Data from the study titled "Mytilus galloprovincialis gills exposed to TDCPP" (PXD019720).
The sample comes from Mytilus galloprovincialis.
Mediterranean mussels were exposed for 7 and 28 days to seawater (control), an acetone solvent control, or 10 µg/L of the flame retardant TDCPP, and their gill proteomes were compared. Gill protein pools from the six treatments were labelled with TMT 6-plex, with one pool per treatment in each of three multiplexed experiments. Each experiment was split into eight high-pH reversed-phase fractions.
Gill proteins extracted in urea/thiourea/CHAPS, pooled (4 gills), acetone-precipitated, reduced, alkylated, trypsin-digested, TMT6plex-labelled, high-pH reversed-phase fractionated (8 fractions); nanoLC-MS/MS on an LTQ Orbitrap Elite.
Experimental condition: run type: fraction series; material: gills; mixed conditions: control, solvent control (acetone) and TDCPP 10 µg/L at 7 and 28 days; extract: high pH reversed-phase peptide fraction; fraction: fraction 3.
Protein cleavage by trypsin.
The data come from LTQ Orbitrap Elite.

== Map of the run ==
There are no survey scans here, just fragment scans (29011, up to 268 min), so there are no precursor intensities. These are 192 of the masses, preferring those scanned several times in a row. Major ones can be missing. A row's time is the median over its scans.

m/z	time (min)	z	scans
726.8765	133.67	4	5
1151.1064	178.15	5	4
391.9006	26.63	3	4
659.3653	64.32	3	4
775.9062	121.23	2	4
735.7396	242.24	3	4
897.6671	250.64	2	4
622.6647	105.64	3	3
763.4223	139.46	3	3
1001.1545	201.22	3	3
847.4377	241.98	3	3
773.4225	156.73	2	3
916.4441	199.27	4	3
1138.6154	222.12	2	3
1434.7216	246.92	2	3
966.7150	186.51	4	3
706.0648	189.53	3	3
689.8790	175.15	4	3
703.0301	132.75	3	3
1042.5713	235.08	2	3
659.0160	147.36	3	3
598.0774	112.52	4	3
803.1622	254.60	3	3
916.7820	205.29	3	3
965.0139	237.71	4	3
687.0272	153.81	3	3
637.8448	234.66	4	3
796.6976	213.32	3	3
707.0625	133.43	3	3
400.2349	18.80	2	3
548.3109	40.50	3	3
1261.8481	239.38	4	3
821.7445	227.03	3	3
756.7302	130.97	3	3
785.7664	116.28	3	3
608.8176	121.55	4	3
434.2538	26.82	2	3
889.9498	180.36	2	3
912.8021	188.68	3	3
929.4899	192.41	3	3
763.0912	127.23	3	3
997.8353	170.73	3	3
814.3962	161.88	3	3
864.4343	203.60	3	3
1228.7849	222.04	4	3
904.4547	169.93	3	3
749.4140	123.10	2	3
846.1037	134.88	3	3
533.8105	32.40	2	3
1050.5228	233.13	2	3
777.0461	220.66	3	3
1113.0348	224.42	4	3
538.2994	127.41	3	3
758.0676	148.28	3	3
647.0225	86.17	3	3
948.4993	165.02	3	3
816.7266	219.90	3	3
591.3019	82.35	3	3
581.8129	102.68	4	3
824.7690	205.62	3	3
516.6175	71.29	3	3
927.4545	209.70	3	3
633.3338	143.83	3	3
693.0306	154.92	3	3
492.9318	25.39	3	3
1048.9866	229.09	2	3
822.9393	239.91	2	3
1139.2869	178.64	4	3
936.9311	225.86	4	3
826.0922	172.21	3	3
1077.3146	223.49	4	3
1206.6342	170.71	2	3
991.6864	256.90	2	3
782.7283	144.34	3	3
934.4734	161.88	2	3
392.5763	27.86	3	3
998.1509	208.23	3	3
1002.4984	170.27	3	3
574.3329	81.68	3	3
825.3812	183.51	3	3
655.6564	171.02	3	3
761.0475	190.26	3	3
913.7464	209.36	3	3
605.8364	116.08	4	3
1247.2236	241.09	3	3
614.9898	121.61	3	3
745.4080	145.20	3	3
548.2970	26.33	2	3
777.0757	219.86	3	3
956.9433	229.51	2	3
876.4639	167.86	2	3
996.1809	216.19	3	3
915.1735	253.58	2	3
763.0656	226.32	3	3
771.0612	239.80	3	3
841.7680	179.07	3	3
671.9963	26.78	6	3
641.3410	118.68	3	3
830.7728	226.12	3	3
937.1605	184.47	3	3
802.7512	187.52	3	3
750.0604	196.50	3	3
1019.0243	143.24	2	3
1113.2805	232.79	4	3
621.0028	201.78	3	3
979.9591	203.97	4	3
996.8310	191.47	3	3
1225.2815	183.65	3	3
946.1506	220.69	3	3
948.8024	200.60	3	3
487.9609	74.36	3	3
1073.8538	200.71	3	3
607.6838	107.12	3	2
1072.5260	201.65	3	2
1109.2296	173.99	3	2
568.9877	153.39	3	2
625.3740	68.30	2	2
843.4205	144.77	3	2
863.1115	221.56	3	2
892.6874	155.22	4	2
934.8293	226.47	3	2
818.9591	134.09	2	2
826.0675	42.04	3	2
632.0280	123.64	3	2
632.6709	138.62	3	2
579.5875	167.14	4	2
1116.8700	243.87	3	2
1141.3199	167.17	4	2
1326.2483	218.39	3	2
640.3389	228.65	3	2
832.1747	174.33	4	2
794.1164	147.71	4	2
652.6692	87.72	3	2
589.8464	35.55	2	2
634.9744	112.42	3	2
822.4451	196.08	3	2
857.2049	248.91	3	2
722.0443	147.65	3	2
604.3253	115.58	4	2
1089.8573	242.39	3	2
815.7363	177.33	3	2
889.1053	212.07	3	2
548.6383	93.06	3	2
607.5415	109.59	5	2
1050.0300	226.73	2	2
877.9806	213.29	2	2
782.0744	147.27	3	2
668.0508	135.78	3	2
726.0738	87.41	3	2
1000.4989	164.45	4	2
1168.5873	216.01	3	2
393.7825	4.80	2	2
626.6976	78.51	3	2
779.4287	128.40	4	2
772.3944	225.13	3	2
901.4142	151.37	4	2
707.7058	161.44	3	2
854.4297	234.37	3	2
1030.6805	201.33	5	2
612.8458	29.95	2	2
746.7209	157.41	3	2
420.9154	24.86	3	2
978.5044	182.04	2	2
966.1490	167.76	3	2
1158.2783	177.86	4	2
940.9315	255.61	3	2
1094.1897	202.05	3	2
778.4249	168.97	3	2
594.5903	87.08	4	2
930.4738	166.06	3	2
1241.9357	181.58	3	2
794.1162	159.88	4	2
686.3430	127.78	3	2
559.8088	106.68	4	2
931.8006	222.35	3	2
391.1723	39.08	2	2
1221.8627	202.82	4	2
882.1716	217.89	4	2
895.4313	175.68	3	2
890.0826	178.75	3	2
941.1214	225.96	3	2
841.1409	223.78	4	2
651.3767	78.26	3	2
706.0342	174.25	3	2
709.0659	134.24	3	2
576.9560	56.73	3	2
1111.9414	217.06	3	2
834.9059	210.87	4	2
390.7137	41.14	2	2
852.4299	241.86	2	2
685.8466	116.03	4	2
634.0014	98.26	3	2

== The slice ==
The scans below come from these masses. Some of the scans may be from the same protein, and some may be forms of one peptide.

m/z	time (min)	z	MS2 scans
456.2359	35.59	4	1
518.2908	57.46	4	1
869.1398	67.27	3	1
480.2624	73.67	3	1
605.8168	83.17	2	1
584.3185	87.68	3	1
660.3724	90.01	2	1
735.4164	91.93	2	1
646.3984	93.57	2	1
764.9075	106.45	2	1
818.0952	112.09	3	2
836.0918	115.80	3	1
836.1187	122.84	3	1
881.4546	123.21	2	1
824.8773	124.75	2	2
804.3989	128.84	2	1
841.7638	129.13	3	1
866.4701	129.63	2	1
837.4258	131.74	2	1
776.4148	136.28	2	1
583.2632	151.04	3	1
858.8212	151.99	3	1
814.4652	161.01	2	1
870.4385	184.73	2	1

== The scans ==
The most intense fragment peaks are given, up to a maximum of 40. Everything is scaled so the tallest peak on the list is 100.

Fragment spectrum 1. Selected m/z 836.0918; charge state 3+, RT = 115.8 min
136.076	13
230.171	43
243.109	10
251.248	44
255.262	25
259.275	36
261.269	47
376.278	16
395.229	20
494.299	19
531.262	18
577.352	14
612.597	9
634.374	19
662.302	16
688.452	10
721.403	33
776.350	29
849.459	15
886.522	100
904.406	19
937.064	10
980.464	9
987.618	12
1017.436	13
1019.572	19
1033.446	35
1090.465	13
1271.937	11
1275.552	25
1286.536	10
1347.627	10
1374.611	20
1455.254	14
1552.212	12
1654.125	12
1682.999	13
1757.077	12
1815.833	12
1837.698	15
Best match: (tmt)-ADDMNQEGQGVIGLQSGSNK(tmt)
Probability correct: 99%
Annotation: [(230.171, "whole tag"), (243.109, "internal GQG"), (376.278, "y1"), (531.262, "b3"), (577.352, "y3"), (634.374, "y4"), (662.302, "b4"), (721.403, "y5"), (776.350, "b5"), (849.459, "y6"), (904.406, "b6"), (1019.572, "y8"), (1033.446, "b7"), (1090.465, "b8"), (1275.552, "b10"), (1374.611, "b11")]

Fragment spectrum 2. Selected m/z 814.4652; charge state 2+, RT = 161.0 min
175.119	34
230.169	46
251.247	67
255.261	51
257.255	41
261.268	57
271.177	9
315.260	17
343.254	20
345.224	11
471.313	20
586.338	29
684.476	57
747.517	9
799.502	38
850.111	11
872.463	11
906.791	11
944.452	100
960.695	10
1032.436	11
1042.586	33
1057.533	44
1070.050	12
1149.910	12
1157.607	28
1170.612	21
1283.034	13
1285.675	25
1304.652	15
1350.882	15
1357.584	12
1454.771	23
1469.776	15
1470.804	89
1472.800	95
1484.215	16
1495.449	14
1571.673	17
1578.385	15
Best match: (tmt)-LQDQDDLILGLR
Probability correct: 99%
Annotation: [(175.119, "y1"), (230.169, "whole tag"), (271.177, "y2-NH3"), (315.260, "a1"), (343.254, "b1"), (345.224, "y3"), (471.313, "b2"), (586.338, "b3"), (684.476, "y6"), (799.502, "y7"), (944.452, "b6"), (1042.586, "y9"), (1057.533, "b7"), (1157.607, "y10"), (1170.612, "b8"), (1285.675, "y11")]

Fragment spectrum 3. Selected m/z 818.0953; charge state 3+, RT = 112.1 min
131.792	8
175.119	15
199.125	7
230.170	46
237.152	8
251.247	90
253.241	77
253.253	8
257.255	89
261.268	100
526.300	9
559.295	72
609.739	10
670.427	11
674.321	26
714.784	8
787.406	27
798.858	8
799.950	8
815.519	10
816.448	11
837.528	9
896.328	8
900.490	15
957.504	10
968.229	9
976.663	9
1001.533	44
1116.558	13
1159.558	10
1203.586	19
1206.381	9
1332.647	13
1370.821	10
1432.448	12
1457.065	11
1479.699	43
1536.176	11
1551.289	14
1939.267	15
Best match: (tmt)-AK(tmt)EADFESDTLLDQQQR
Probability correct: 99%
Annotation: [(175.119, "y1"), (230.170, "whole tag"), (559.295, "y4"), (674.321, "y5"), (787.406, "y6"), (900.490, "y7"), (1001.533, "y8"), (1116.558, "y9"), (1203.586, "y10"), (1332.647, "y11"), (1479.699, "y12")]

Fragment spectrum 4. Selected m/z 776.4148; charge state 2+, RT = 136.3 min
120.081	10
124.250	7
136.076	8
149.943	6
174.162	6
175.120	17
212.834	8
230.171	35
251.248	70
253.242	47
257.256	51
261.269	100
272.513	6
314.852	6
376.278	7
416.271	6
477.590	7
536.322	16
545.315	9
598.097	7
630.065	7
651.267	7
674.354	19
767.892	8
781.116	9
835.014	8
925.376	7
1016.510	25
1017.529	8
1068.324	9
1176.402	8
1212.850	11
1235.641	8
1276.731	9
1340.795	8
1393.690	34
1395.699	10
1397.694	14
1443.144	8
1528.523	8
Best match: (tmt)-SVEEINDFTLR
Probability correct: 85%
Annotation: [(120.081, "Imm-F"), (175.120, "y1"), (230.171, "whole tag"), (416.271, "b2"), (536.322, "y4"), (545.315, "b3"), (674.354, "b4"), (767.892, "prec-NH3++"), (1016.510, "b7"), (1235.641, "y10")]

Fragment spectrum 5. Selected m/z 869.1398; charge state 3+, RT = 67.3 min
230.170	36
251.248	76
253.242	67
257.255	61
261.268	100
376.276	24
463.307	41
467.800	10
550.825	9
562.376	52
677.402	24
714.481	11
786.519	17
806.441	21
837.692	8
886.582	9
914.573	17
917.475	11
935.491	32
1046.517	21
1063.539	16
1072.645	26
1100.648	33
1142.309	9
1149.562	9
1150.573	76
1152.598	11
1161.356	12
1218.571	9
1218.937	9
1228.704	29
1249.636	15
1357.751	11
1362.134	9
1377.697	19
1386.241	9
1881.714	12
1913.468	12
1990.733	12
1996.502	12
Best match: (tmt)-K(tmt)QAQGEQQVSQEEDVSK(tmt)
Probability correct: 99%
Annotation: [(230.170, "whole tag"), (376.276, "y1"), (463.307, "y2"), (550.825, "b6++"), (562.376, "y3"), (677.402, "y4"), (786.519, "b3"), (806.441, "y5"), (886.582, "a4"), (914.573, "b4"), (917.475, "y6-H2O"), (935.491, "y6"), (1046.517, "y7-NH3"), (1063.539, "y7"), (1072.645, "a6"), (1100.648, "b6"), (1150.573, "y8"), (1228.704, "b7"), (1249.636, "y9"), (1377.697, "y10")]

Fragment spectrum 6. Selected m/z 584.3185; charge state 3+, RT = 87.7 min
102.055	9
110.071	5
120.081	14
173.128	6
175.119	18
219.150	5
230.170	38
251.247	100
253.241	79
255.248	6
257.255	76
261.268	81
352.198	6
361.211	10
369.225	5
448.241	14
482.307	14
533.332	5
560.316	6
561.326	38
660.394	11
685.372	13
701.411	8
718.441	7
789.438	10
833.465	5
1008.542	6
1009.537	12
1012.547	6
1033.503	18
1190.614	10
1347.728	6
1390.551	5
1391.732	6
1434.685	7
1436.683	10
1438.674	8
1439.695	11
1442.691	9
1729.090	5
Best match: (tmt)-MSLVEEDGEK(tmt)R
Probability correct: 99%
Annotation: [(102.055, "Imm-E"), (175.119, "y1"), (230.170, "whole tag"), (361.211, "b1"), (448.241, "b2"), (533.332, "a3"), (561.326, "b3"), (660.394, "b4"), (701.411, "y4-NH3"), (718.441, "y4"), (789.438, "b5"), (833.465, "y5"), (1033.503, "b7"), (1190.614, "y8")]

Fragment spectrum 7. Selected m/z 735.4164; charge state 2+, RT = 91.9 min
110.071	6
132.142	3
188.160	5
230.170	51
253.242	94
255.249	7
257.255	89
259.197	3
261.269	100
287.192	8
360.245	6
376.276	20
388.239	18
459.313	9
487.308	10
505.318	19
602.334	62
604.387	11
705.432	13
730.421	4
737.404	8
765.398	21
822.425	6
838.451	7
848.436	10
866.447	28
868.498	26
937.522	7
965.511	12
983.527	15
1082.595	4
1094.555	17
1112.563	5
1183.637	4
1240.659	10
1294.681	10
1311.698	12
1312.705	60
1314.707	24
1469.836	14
Best match: EK(tmt)SYELDK(tmt)
Probability correct: 95%
Annotation: [(230.170, "whole tag"), (376.276, "y1"), (459.313, "a2"), (487.308, "b2"), (604.387, "y3"), (737.404, "b4"), (838.451, "a5"), (848.436, "b5-H2O"), (866.447, "b5"), (965.511, "y6-H2O"), (983.527, "y6"), (1094.555, "b7")]

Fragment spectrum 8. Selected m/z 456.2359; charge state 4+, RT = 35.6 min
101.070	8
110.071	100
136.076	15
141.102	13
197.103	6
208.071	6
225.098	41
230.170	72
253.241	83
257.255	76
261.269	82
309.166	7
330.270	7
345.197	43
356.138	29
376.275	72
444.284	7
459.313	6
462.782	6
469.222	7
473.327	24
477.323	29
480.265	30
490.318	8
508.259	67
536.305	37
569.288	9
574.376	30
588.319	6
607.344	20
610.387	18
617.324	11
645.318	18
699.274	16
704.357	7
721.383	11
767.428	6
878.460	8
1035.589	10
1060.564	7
Best match: SHMLDDAQASRPHK(tmt)
Probability correct: 99%
Annotation: [(101.070, "Imm-Q"), (110.071, "Imm-H"), (197.103, "a2"), (225.098, "b2"), (230.170, "whole tag"), (356.138, "b3"), (376.275, "y1"), (462.782, "y6++"), (469.222, "b4"), (610.387, "y3"), (699.274, "b6"), (1035.589, "y7-NH3")]

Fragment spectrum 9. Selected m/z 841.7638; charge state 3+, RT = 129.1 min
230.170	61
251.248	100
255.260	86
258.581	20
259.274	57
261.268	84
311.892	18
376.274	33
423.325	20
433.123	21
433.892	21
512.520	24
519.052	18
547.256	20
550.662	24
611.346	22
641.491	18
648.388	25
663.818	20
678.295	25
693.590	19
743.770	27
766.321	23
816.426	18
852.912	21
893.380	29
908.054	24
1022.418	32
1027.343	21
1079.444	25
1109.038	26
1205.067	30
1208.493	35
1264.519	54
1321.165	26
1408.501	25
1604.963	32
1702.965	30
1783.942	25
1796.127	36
Best match: (tmt)-SDDMSQEGQGIIGLQSGTNK(tmt)
Probability correct: 90%
Annotation: [(230.170, "whole tag"), (376.274, "y1"), (547.256, "b3"), (648.388, "y4"), (678.295, "b4"), (893.380, "b6"), (1022.418, "b7"), (1079.444, "b8"), (1264.519, "b10")]

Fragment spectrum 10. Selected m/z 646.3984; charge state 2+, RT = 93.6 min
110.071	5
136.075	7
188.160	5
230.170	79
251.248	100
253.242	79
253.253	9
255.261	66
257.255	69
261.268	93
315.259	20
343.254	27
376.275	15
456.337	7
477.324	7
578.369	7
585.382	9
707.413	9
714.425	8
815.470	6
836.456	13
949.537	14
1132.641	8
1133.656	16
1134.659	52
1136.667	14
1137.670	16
Best match: (tmt)-LIEETTK(tmt)
Probability correct: 99%
Annotation: [(230.170, "whole tag"), (315.259, "a1"), (343.254, "b1"), (376.275, "y1"), (456.337, "b2"), (477.324, "y2"), (578.369, "y3"), (585.382, "b3"), (707.413, "y4"), (714.425, "b4"), (815.470, "b5"), (836.456, "y5"), (949.537, "y6")]

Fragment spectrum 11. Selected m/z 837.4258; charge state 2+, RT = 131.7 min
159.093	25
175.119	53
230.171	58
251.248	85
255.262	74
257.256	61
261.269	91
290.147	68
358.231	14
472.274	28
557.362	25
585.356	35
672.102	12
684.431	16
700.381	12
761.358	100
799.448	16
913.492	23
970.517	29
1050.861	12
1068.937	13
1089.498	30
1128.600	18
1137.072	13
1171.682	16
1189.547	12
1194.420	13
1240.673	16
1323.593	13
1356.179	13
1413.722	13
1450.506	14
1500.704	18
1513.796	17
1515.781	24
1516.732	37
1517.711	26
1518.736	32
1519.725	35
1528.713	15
Best match: (tmt)-QNIVNDGWLDDR
Probability correct: 99%
Annotation: [(159.093, "Imm-W"), (175.119, "y1"), (230.171, "whole tag"), (290.147, "y2"), (358.231, "b1"), (472.274, "b2"), (557.362, "a3"), (585.356, "b3"), (684.431, "b4"), (761.358, "y6"), (913.492, "b6"), (970.517, "b7"), (1089.498, "y9")]

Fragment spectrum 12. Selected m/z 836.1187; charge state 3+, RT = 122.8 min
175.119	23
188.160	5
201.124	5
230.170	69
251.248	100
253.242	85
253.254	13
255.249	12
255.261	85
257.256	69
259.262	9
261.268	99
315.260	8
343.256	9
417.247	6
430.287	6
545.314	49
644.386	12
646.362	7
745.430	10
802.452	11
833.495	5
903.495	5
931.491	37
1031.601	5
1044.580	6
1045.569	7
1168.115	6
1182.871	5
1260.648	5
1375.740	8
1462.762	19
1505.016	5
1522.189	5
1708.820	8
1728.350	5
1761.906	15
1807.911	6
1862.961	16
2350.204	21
Best match: (tmt)-LSDVTGELSESQK(tmt)QEIER
Probability correct: 99%
Annotation: [(175.119, "y1"), (230.170, "whole tag"), (315.260, "a1"), (343.256, "b1"), (417.247, "y3"), (430.287, "b2"), (545.314, "b3"), (644.386, "b4"), (745.430, "b5"), (802.452, "b6"), (903.495, "a7"), (931.491, "b7"), (1031.601, "y6"), (1044.580, "b8"), (1045.569, "b15++"), (1260.648, "b10"), (1375.740, "y9"), (1462.762, "y10"), (1761.906, "y13"), (1862.961, "y14")]

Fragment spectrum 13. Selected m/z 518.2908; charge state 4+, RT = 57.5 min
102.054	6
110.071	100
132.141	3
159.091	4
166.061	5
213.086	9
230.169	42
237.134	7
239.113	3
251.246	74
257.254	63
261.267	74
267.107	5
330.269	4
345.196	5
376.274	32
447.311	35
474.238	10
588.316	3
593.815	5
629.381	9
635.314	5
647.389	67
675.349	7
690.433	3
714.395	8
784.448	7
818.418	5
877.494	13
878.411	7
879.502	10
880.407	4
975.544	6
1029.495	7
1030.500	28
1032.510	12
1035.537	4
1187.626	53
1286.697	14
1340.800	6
Best match: (tmt)-EDSGK(tmt)PDVHEAAK(tmt)
Probability correct: 98%
Annotation: [(102.054, "Imm-E"), (110.071, "Imm-H"), (213.086, "internal PD"), (230.169, "whole tag"), (237.134, "internal VH"), (239.113, "internal HE-CO"), (267.107, "internal HE"), (376.274, "y1"), (447.311, "y2"), (474.238, "b2"), (629.381, "y4-H2O"), (647.389, "y4"), (784.448, "y5"), (975.544, "b5"), (1187.626, "b7"), (1286.697, "b8")]

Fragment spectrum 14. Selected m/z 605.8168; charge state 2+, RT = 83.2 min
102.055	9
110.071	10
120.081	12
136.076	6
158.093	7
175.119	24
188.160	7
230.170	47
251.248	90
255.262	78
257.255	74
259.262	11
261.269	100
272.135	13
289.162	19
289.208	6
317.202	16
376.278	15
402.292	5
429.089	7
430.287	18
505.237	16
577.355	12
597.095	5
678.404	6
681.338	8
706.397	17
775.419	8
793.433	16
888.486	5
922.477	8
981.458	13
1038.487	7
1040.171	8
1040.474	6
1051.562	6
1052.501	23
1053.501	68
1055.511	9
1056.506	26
Best match: (tmt)-SLFESENR
Probability correct: 99%
Annotation: [(102.055, "Imm-E"), (120.081, "Imm-F"), (158.093, "y1-NH3"), (175.119, "y1"), (230.170, "whole tag"), (272.135, "y2-NH3"), (289.162, "y2"), (289.208, "a1"), (317.202, "b1"), (402.292, "a2"), (430.287, "b2"), (505.237, "y4"), (577.355, "b3"), (678.404, "a4"), (706.397, "b4"), (775.419, "b5-H2O"), (793.433, "b5"), (922.477, "b6")]

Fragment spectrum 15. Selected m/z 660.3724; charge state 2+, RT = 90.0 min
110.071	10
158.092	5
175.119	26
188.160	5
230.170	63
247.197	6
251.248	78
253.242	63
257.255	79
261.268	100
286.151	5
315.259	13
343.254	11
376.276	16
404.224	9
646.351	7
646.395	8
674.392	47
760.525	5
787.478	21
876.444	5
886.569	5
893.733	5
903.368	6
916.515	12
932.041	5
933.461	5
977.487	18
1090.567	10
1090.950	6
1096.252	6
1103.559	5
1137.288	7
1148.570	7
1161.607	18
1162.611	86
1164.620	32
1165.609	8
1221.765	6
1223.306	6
Best match: (tmt)-LTTELETQR
Probability correct: 99%
Annotation: [(158.092, "y1-NH3"), (175.119, "y1"), (230.170, "whole tag"), (286.151, "y2-NH3"), (315.259, "a1"), (343.254, "b1"), (404.224, "y3"), (646.351, "y5"), (646.395, "a4"), (674.392, "b4"), (787.478, "b5"), (876.444, "y7"), (916.515, "b6"), (977.487, "y8")]

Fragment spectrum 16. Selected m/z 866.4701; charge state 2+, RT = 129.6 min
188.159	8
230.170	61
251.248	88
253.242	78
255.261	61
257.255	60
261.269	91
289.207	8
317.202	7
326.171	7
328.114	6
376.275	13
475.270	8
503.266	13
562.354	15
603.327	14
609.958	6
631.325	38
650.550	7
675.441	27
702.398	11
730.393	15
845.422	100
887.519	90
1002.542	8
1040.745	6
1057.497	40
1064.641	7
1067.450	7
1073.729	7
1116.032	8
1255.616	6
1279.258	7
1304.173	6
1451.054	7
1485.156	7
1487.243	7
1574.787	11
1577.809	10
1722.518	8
Best match: (tmt)-SGEQVDPDLWK(tmt)
Probability correct: 99%
Annotation: [(230.170, "whole tag"), (289.207, "a1"), (317.202, "b1"), (326.171, "internal PDL"), (328.114, "internal DPD"), (376.275, "y1"), (475.270, "a3"), (503.266, "b3"), (562.354, "y2"), (603.327, "a4"), (631.325, "b4"), (675.441, "y3"), (702.398, "a5"), (730.393, "b5"), (845.422, "b6"), (887.519, "y5"), (1002.542, "y6"), (1057.497, "b8")]

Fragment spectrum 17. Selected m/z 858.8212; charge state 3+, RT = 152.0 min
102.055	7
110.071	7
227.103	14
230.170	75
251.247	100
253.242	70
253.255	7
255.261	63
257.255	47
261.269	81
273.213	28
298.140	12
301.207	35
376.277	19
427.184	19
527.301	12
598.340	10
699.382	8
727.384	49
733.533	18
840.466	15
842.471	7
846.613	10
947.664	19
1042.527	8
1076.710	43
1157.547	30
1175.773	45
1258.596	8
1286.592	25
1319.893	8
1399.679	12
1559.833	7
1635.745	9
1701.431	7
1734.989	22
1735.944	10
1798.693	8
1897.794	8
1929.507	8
Best match: (tmt)-APEAEISDDELVETLK(tmt)K(tmt)
Probability correct: 99%
Annotation: [(102.055, "Imm-E"), (227.103, "internal PE"), (230.170, "whole tag"), (273.213, "a1"), (298.140, "internal PEA"), (301.207, "b1"), (376.277, "y1"), (427.184, "internal PEAE"), (527.301, "b3"), (598.340, "b4"), (699.382, "a5"), (727.384, "b5"), (733.533, "y2"), (840.466, "b6"), (846.613, "y3"), (947.664, "y4"), (1042.527, "b8"), (1076.710, "y5"), (1157.547, "b9"), (1175.773, "y6"), (1258.596, "a10"), (1286.592, "b10"), (1399.679, "b11"), (1734.989, "y11")]

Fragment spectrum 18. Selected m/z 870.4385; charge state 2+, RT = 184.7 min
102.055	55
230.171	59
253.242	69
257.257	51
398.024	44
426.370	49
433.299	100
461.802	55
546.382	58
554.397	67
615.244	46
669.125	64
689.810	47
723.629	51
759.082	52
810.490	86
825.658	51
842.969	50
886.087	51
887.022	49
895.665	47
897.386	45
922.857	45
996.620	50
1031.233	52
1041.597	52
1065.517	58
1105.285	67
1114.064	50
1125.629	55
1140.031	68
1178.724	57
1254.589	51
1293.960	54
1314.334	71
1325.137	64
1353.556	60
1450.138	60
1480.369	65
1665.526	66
Best match: (ac)-AEADWSEVTYIGK(tmt)
Probability correct: 90%
Annotation: [(102.055, "Imm-E"), (230.171, "whole tag"), (433.299, "y2"), (546.382, "y3"), (615.244, "b5"), (810.490, "y5"), (1125.629, "y8")]

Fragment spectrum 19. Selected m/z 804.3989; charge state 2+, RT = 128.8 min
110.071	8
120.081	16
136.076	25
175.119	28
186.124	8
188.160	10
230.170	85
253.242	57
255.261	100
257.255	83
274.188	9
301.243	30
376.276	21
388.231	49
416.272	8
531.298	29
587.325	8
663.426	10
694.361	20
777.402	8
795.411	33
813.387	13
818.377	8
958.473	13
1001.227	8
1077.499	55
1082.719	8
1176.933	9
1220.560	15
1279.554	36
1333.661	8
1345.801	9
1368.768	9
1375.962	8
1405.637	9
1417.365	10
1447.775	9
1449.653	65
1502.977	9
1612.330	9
Best match: (tmt)-VSDYTYFDNVR
Probability correct: 99%
Annotation: [(120.081, "Imm-F"), (136.076, "Imm-Y"), (175.119, "y1"), (230.170, "whole tag"), (274.188, "y2"), (301.243, "a1"), (388.231, "y3"), (416.272, "b2"), (531.298, "b3"), (694.361, "b4"), (777.402, "b5-H2O"), (795.411, "b5"), (813.387, "y6"), (958.473, "b6"), (1077.499, "y8"), (1220.560, "b8"), (1279.554, "y10")]

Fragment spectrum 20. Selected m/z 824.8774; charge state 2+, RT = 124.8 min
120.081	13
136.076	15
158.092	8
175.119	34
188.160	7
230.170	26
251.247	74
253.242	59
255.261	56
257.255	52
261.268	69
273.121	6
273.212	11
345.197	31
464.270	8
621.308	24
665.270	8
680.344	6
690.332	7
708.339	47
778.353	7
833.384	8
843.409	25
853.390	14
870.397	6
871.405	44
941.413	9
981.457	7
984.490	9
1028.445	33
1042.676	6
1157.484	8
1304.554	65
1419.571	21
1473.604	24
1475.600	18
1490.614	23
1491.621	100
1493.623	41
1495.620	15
Best match: (tmt)-DFESYISC(cam)QDR
Probability correct: 99%
Annotation: [(120.081, "Imm-F"), (136.076, "Imm-Y"), (158.092, "y1-NH3"), (175.119, "y1"), (230.170, "whole tag"), (273.121, "y2-NH3"), (345.197, "b1"), (464.270, "a2"), (621.308, "b3"), (665.270, "y5"), (680.344, "a4"), (690.332, "b4-H2O"), (708.339, "b4"), (778.353, "y6"), (843.409, "a5"), (853.390, "b5-H2O"), (871.405, "b5"), (941.413, "y7"), (984.490, "b6"), (1028.445, "y8"), (1157.484, "y9"), (1304.554, "y10")]

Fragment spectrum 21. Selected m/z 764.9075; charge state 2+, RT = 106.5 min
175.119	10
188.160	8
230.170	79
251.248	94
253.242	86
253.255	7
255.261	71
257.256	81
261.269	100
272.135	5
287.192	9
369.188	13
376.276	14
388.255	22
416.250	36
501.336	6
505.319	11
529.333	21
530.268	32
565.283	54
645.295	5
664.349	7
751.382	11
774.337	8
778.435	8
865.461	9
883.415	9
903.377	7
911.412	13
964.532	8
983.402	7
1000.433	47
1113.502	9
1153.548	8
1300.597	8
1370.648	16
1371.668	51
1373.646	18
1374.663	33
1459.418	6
Best match: (tmt)-GYDVSC(cam)IEK(tmt)
Probability correct: 90%
Annotation: [(230.170, "whole tag"), (287.192, "b1"), (376.276, "y1"), (505.319, "y2"), (565.283, "b3"), (664.349, "b4"), (751.382, "b5"), (778.435, "y4"), (865.461, "y5"), (883.415, "a6"), (911.412, "b6"), (964.532, "y6"), (1153.548, "b8")]

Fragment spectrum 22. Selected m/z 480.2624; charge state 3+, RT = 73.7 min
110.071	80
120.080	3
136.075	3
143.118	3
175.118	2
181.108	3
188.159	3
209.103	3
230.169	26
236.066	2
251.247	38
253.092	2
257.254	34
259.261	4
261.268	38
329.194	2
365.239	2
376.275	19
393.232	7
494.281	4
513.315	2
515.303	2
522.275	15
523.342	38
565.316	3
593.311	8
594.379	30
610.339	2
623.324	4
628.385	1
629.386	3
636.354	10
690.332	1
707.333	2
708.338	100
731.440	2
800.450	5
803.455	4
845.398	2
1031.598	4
Best match: (tmt)-YEADHAFK(tmt)
Probability correct: 99%
Annotation: [(110.071, "Imm-H"), (120.080, "Imm-F"), (136.075, "Imm-Y"), (181.108, "internal HA-CO"), (209.103, "internal HA"), (230.169, "whole tag"), (253.092, "internal DH"), (365.239, "a1"), (376.275, "y1"), (393.232, "b1"), (494.281, "a2"), (522.275, "b2"), (523.342, "y2"), (565.316, "a3"), (593.311, "b3"), (594.379, "y3"), (690.332, "b4-H2O"), (708.338, "b4"), (731.440, "y4"), (845.398, "b5")]

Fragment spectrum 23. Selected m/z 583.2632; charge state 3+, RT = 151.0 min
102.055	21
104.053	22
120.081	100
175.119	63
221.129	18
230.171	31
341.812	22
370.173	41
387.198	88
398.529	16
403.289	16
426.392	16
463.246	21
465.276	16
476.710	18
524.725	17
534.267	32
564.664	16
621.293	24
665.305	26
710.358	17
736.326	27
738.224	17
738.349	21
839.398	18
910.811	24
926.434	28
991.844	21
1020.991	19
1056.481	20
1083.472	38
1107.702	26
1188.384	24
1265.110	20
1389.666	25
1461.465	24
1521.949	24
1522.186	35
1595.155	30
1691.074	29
Best match: TDTFRDFAEMFPDR
Probability correct: 90%
Annotation: [(102.055, "Imm-E"), (104.053, "Imm-M"), (120.081, "Imm-F"), (175.119, "y1"), (370.173, "y3-NH3"), (387.198, "y3"), (534.267, "y4"), (621.293, "b5"), (665.305, "y5"), (736.326, "b6"), (1083.472, "b9")]

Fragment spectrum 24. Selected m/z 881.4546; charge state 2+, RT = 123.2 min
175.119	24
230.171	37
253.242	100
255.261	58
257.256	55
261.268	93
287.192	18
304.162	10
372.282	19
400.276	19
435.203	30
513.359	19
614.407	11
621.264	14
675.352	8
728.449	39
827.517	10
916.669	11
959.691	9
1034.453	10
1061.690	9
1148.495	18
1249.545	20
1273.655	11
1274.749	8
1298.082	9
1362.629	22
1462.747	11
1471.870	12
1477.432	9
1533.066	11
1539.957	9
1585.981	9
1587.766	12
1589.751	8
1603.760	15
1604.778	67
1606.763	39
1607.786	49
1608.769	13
Best match: (tmt)-GLLTNVNAEADMER
Probability correct: 99%
Annotation: [(175.119, "y1"), (230.171, "whole tag"), (287.192, "b1"), (304.162, "y2"), (372.282, "a2"), (400.276, "b2"), (435.203, "y3"), (513.359, "b3"), (614.407, "b4"), (621.264, "y5"), (728.449, "b5"), (827.517, "b6"), (1034.453, "y9"), (1148.495, "y10"), (1249.545, "y11"), (1362.629, "y12")]

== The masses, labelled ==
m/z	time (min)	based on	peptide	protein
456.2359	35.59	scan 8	SHMLDDAQASRPHK(tmt)	Heterogeneous nuclear ribonucleoprotein A1/A3 (A0A8B6D225)
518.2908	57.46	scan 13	(tmt)-EDSGK(tmt)PDVHEAAK(tmt)	Heterogeneous nuclear ribonucleoprotein A1/A3 (A0A8B6D225)
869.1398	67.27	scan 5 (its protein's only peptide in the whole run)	(tmt)-K(tmt)QAQGEQQVSQEEDVSK(tmt)	Aspartyl-tRNA synthetase (A0A8B6EB32) (rests on one peptide)
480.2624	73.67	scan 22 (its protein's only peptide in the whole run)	(tmt)-YEADHAFK(tmt)	Trans-1,2-dihydrobenzene-1,2-diol dehydrogenase (A0A8B6GTY8) (rests on one peptide)
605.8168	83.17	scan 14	(tmt)-SLFESENR	FHA domain-containing protein (A0A8B6FS94)
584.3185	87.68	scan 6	(tmt)-MSLVEEDGEK(tmt)R	Alpha-1,4 glucan phosphorylase (A0A8B6CW94)
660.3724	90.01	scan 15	(tmt)-LTTELETQR	Uncharacterized protein (A0A8B6HMS4)
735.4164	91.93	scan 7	EK(tmt)SYELDK(tmt)	Uncharacterized protein (A0A8B6HMS4)
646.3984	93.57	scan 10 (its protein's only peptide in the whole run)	(tmt)-LIEETTK(tmt)	Uncharacterized protein (A0A8B6DHB8) (rests on one peptide)
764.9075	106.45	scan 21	(tmt)-GYDVSC(cam)IEK(tmt)	Tripeptidyl-peptidase 2 (A0A8B6H8W7)
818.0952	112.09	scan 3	(tmt)-AK(tmt)EADFESDTLLDQQQR	Uncharacterized protein (A0A8B6HMS4)
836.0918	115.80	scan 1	(tmt)-ADDMNQEGQGVIGLQSGSNK(tmt)	Uncharacterized protein (A0A8B6EAN8)
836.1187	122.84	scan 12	(tmt)-LSDVTGELSESQK(tmt)QEIER	FHA domain-containing protein (A0A8B6FS94)
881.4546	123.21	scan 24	(tmt)-GLLTNVNAEADMER	FHA domain-containing protein (A0A8B6FS94)
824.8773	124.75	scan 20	(tmt)-DFESYISC(cam)QDR	Alpha-1,4 glucan phosphorylase (A0A8B6CW94)
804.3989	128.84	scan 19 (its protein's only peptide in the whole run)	(tmt)-VSDYTYFDNVR	Uncharacterized protein (A0A8B6GK39) (rests on one peptide)
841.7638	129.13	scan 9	(tmt)-SDDMSQEGQGIIGLQSGTNK(tmt)	Uncharacterized protein (A0A8B6EAN8)
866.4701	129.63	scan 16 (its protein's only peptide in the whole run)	(tmt)-SGEQVDPDLWK(tmt)	Uncharacterized protein (A0A8B6F247) (rests on one peptide)
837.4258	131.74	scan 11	(tmt)-QNIVNDGWLDDR	Sperm flagellar protein 2 (A0A8B6BJV7)
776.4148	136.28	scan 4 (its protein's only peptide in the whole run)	(tmt)-SVEEINDFTLR	Uncharacterized protein (A0A8B6F6E3) (rests on one peptide)
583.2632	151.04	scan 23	TDTFRDFAEMFPDR	Alpha-1,4 glucan phosphorylase (A0A8B6CW94)
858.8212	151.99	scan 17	(tmt)-APEAEISDDELVETLK(tmt)K(tmt)	FHA domain-containing protein (A0A8B6FS94)
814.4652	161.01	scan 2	(tmt)-LQDQDDLILGLR	FHA domain-containing protein (A0A8B6FS94)
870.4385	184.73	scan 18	(ac)-AEADWSEVTYIGK(tmt)	Putative transcription factor (A0A8B6G567)

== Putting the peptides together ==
- Scans 1 and 9: 2 peptides of Uncharacterized protein (MGAL_10B046618, A0A8B6EAN8). These scans cover residues 67-86 and 262-281 of its 357 residues.
- Scans 2, 12, 14, 17 and 24: 5 peptides of FHA domain-containing protein (MGAL_10B009428, A0A8B6FS94). These scans cover residues 533-549, 931-942, 952-969, 1148-1161 and 1364-1371 of its 1391 residues.
- Scans 3, 7 and 15: 3 peptides of Uncharacterized protein (MGAL_10B026829, A0A8B6HMS4). These scans cover residues 719-727, 907-914 and 1050-1066 of its 1111 residues.
- Scans 6, 20 and 23: 3 peptides of Alpha-1,4 glucan phosphorylase (MGAL_10B047227, A0A8B6CW94). These scans cover residues 430-440, 467-480 and 778-788 of its 855 residues.
- Scans 8 and 13: 2 peptides of Heterogeneous nuclear ribonucleoprotein A1/A3 (MGAL_10B015944, A0A8B6D225). These scans cover residues 89-102 and 117-129 of its 355 residues.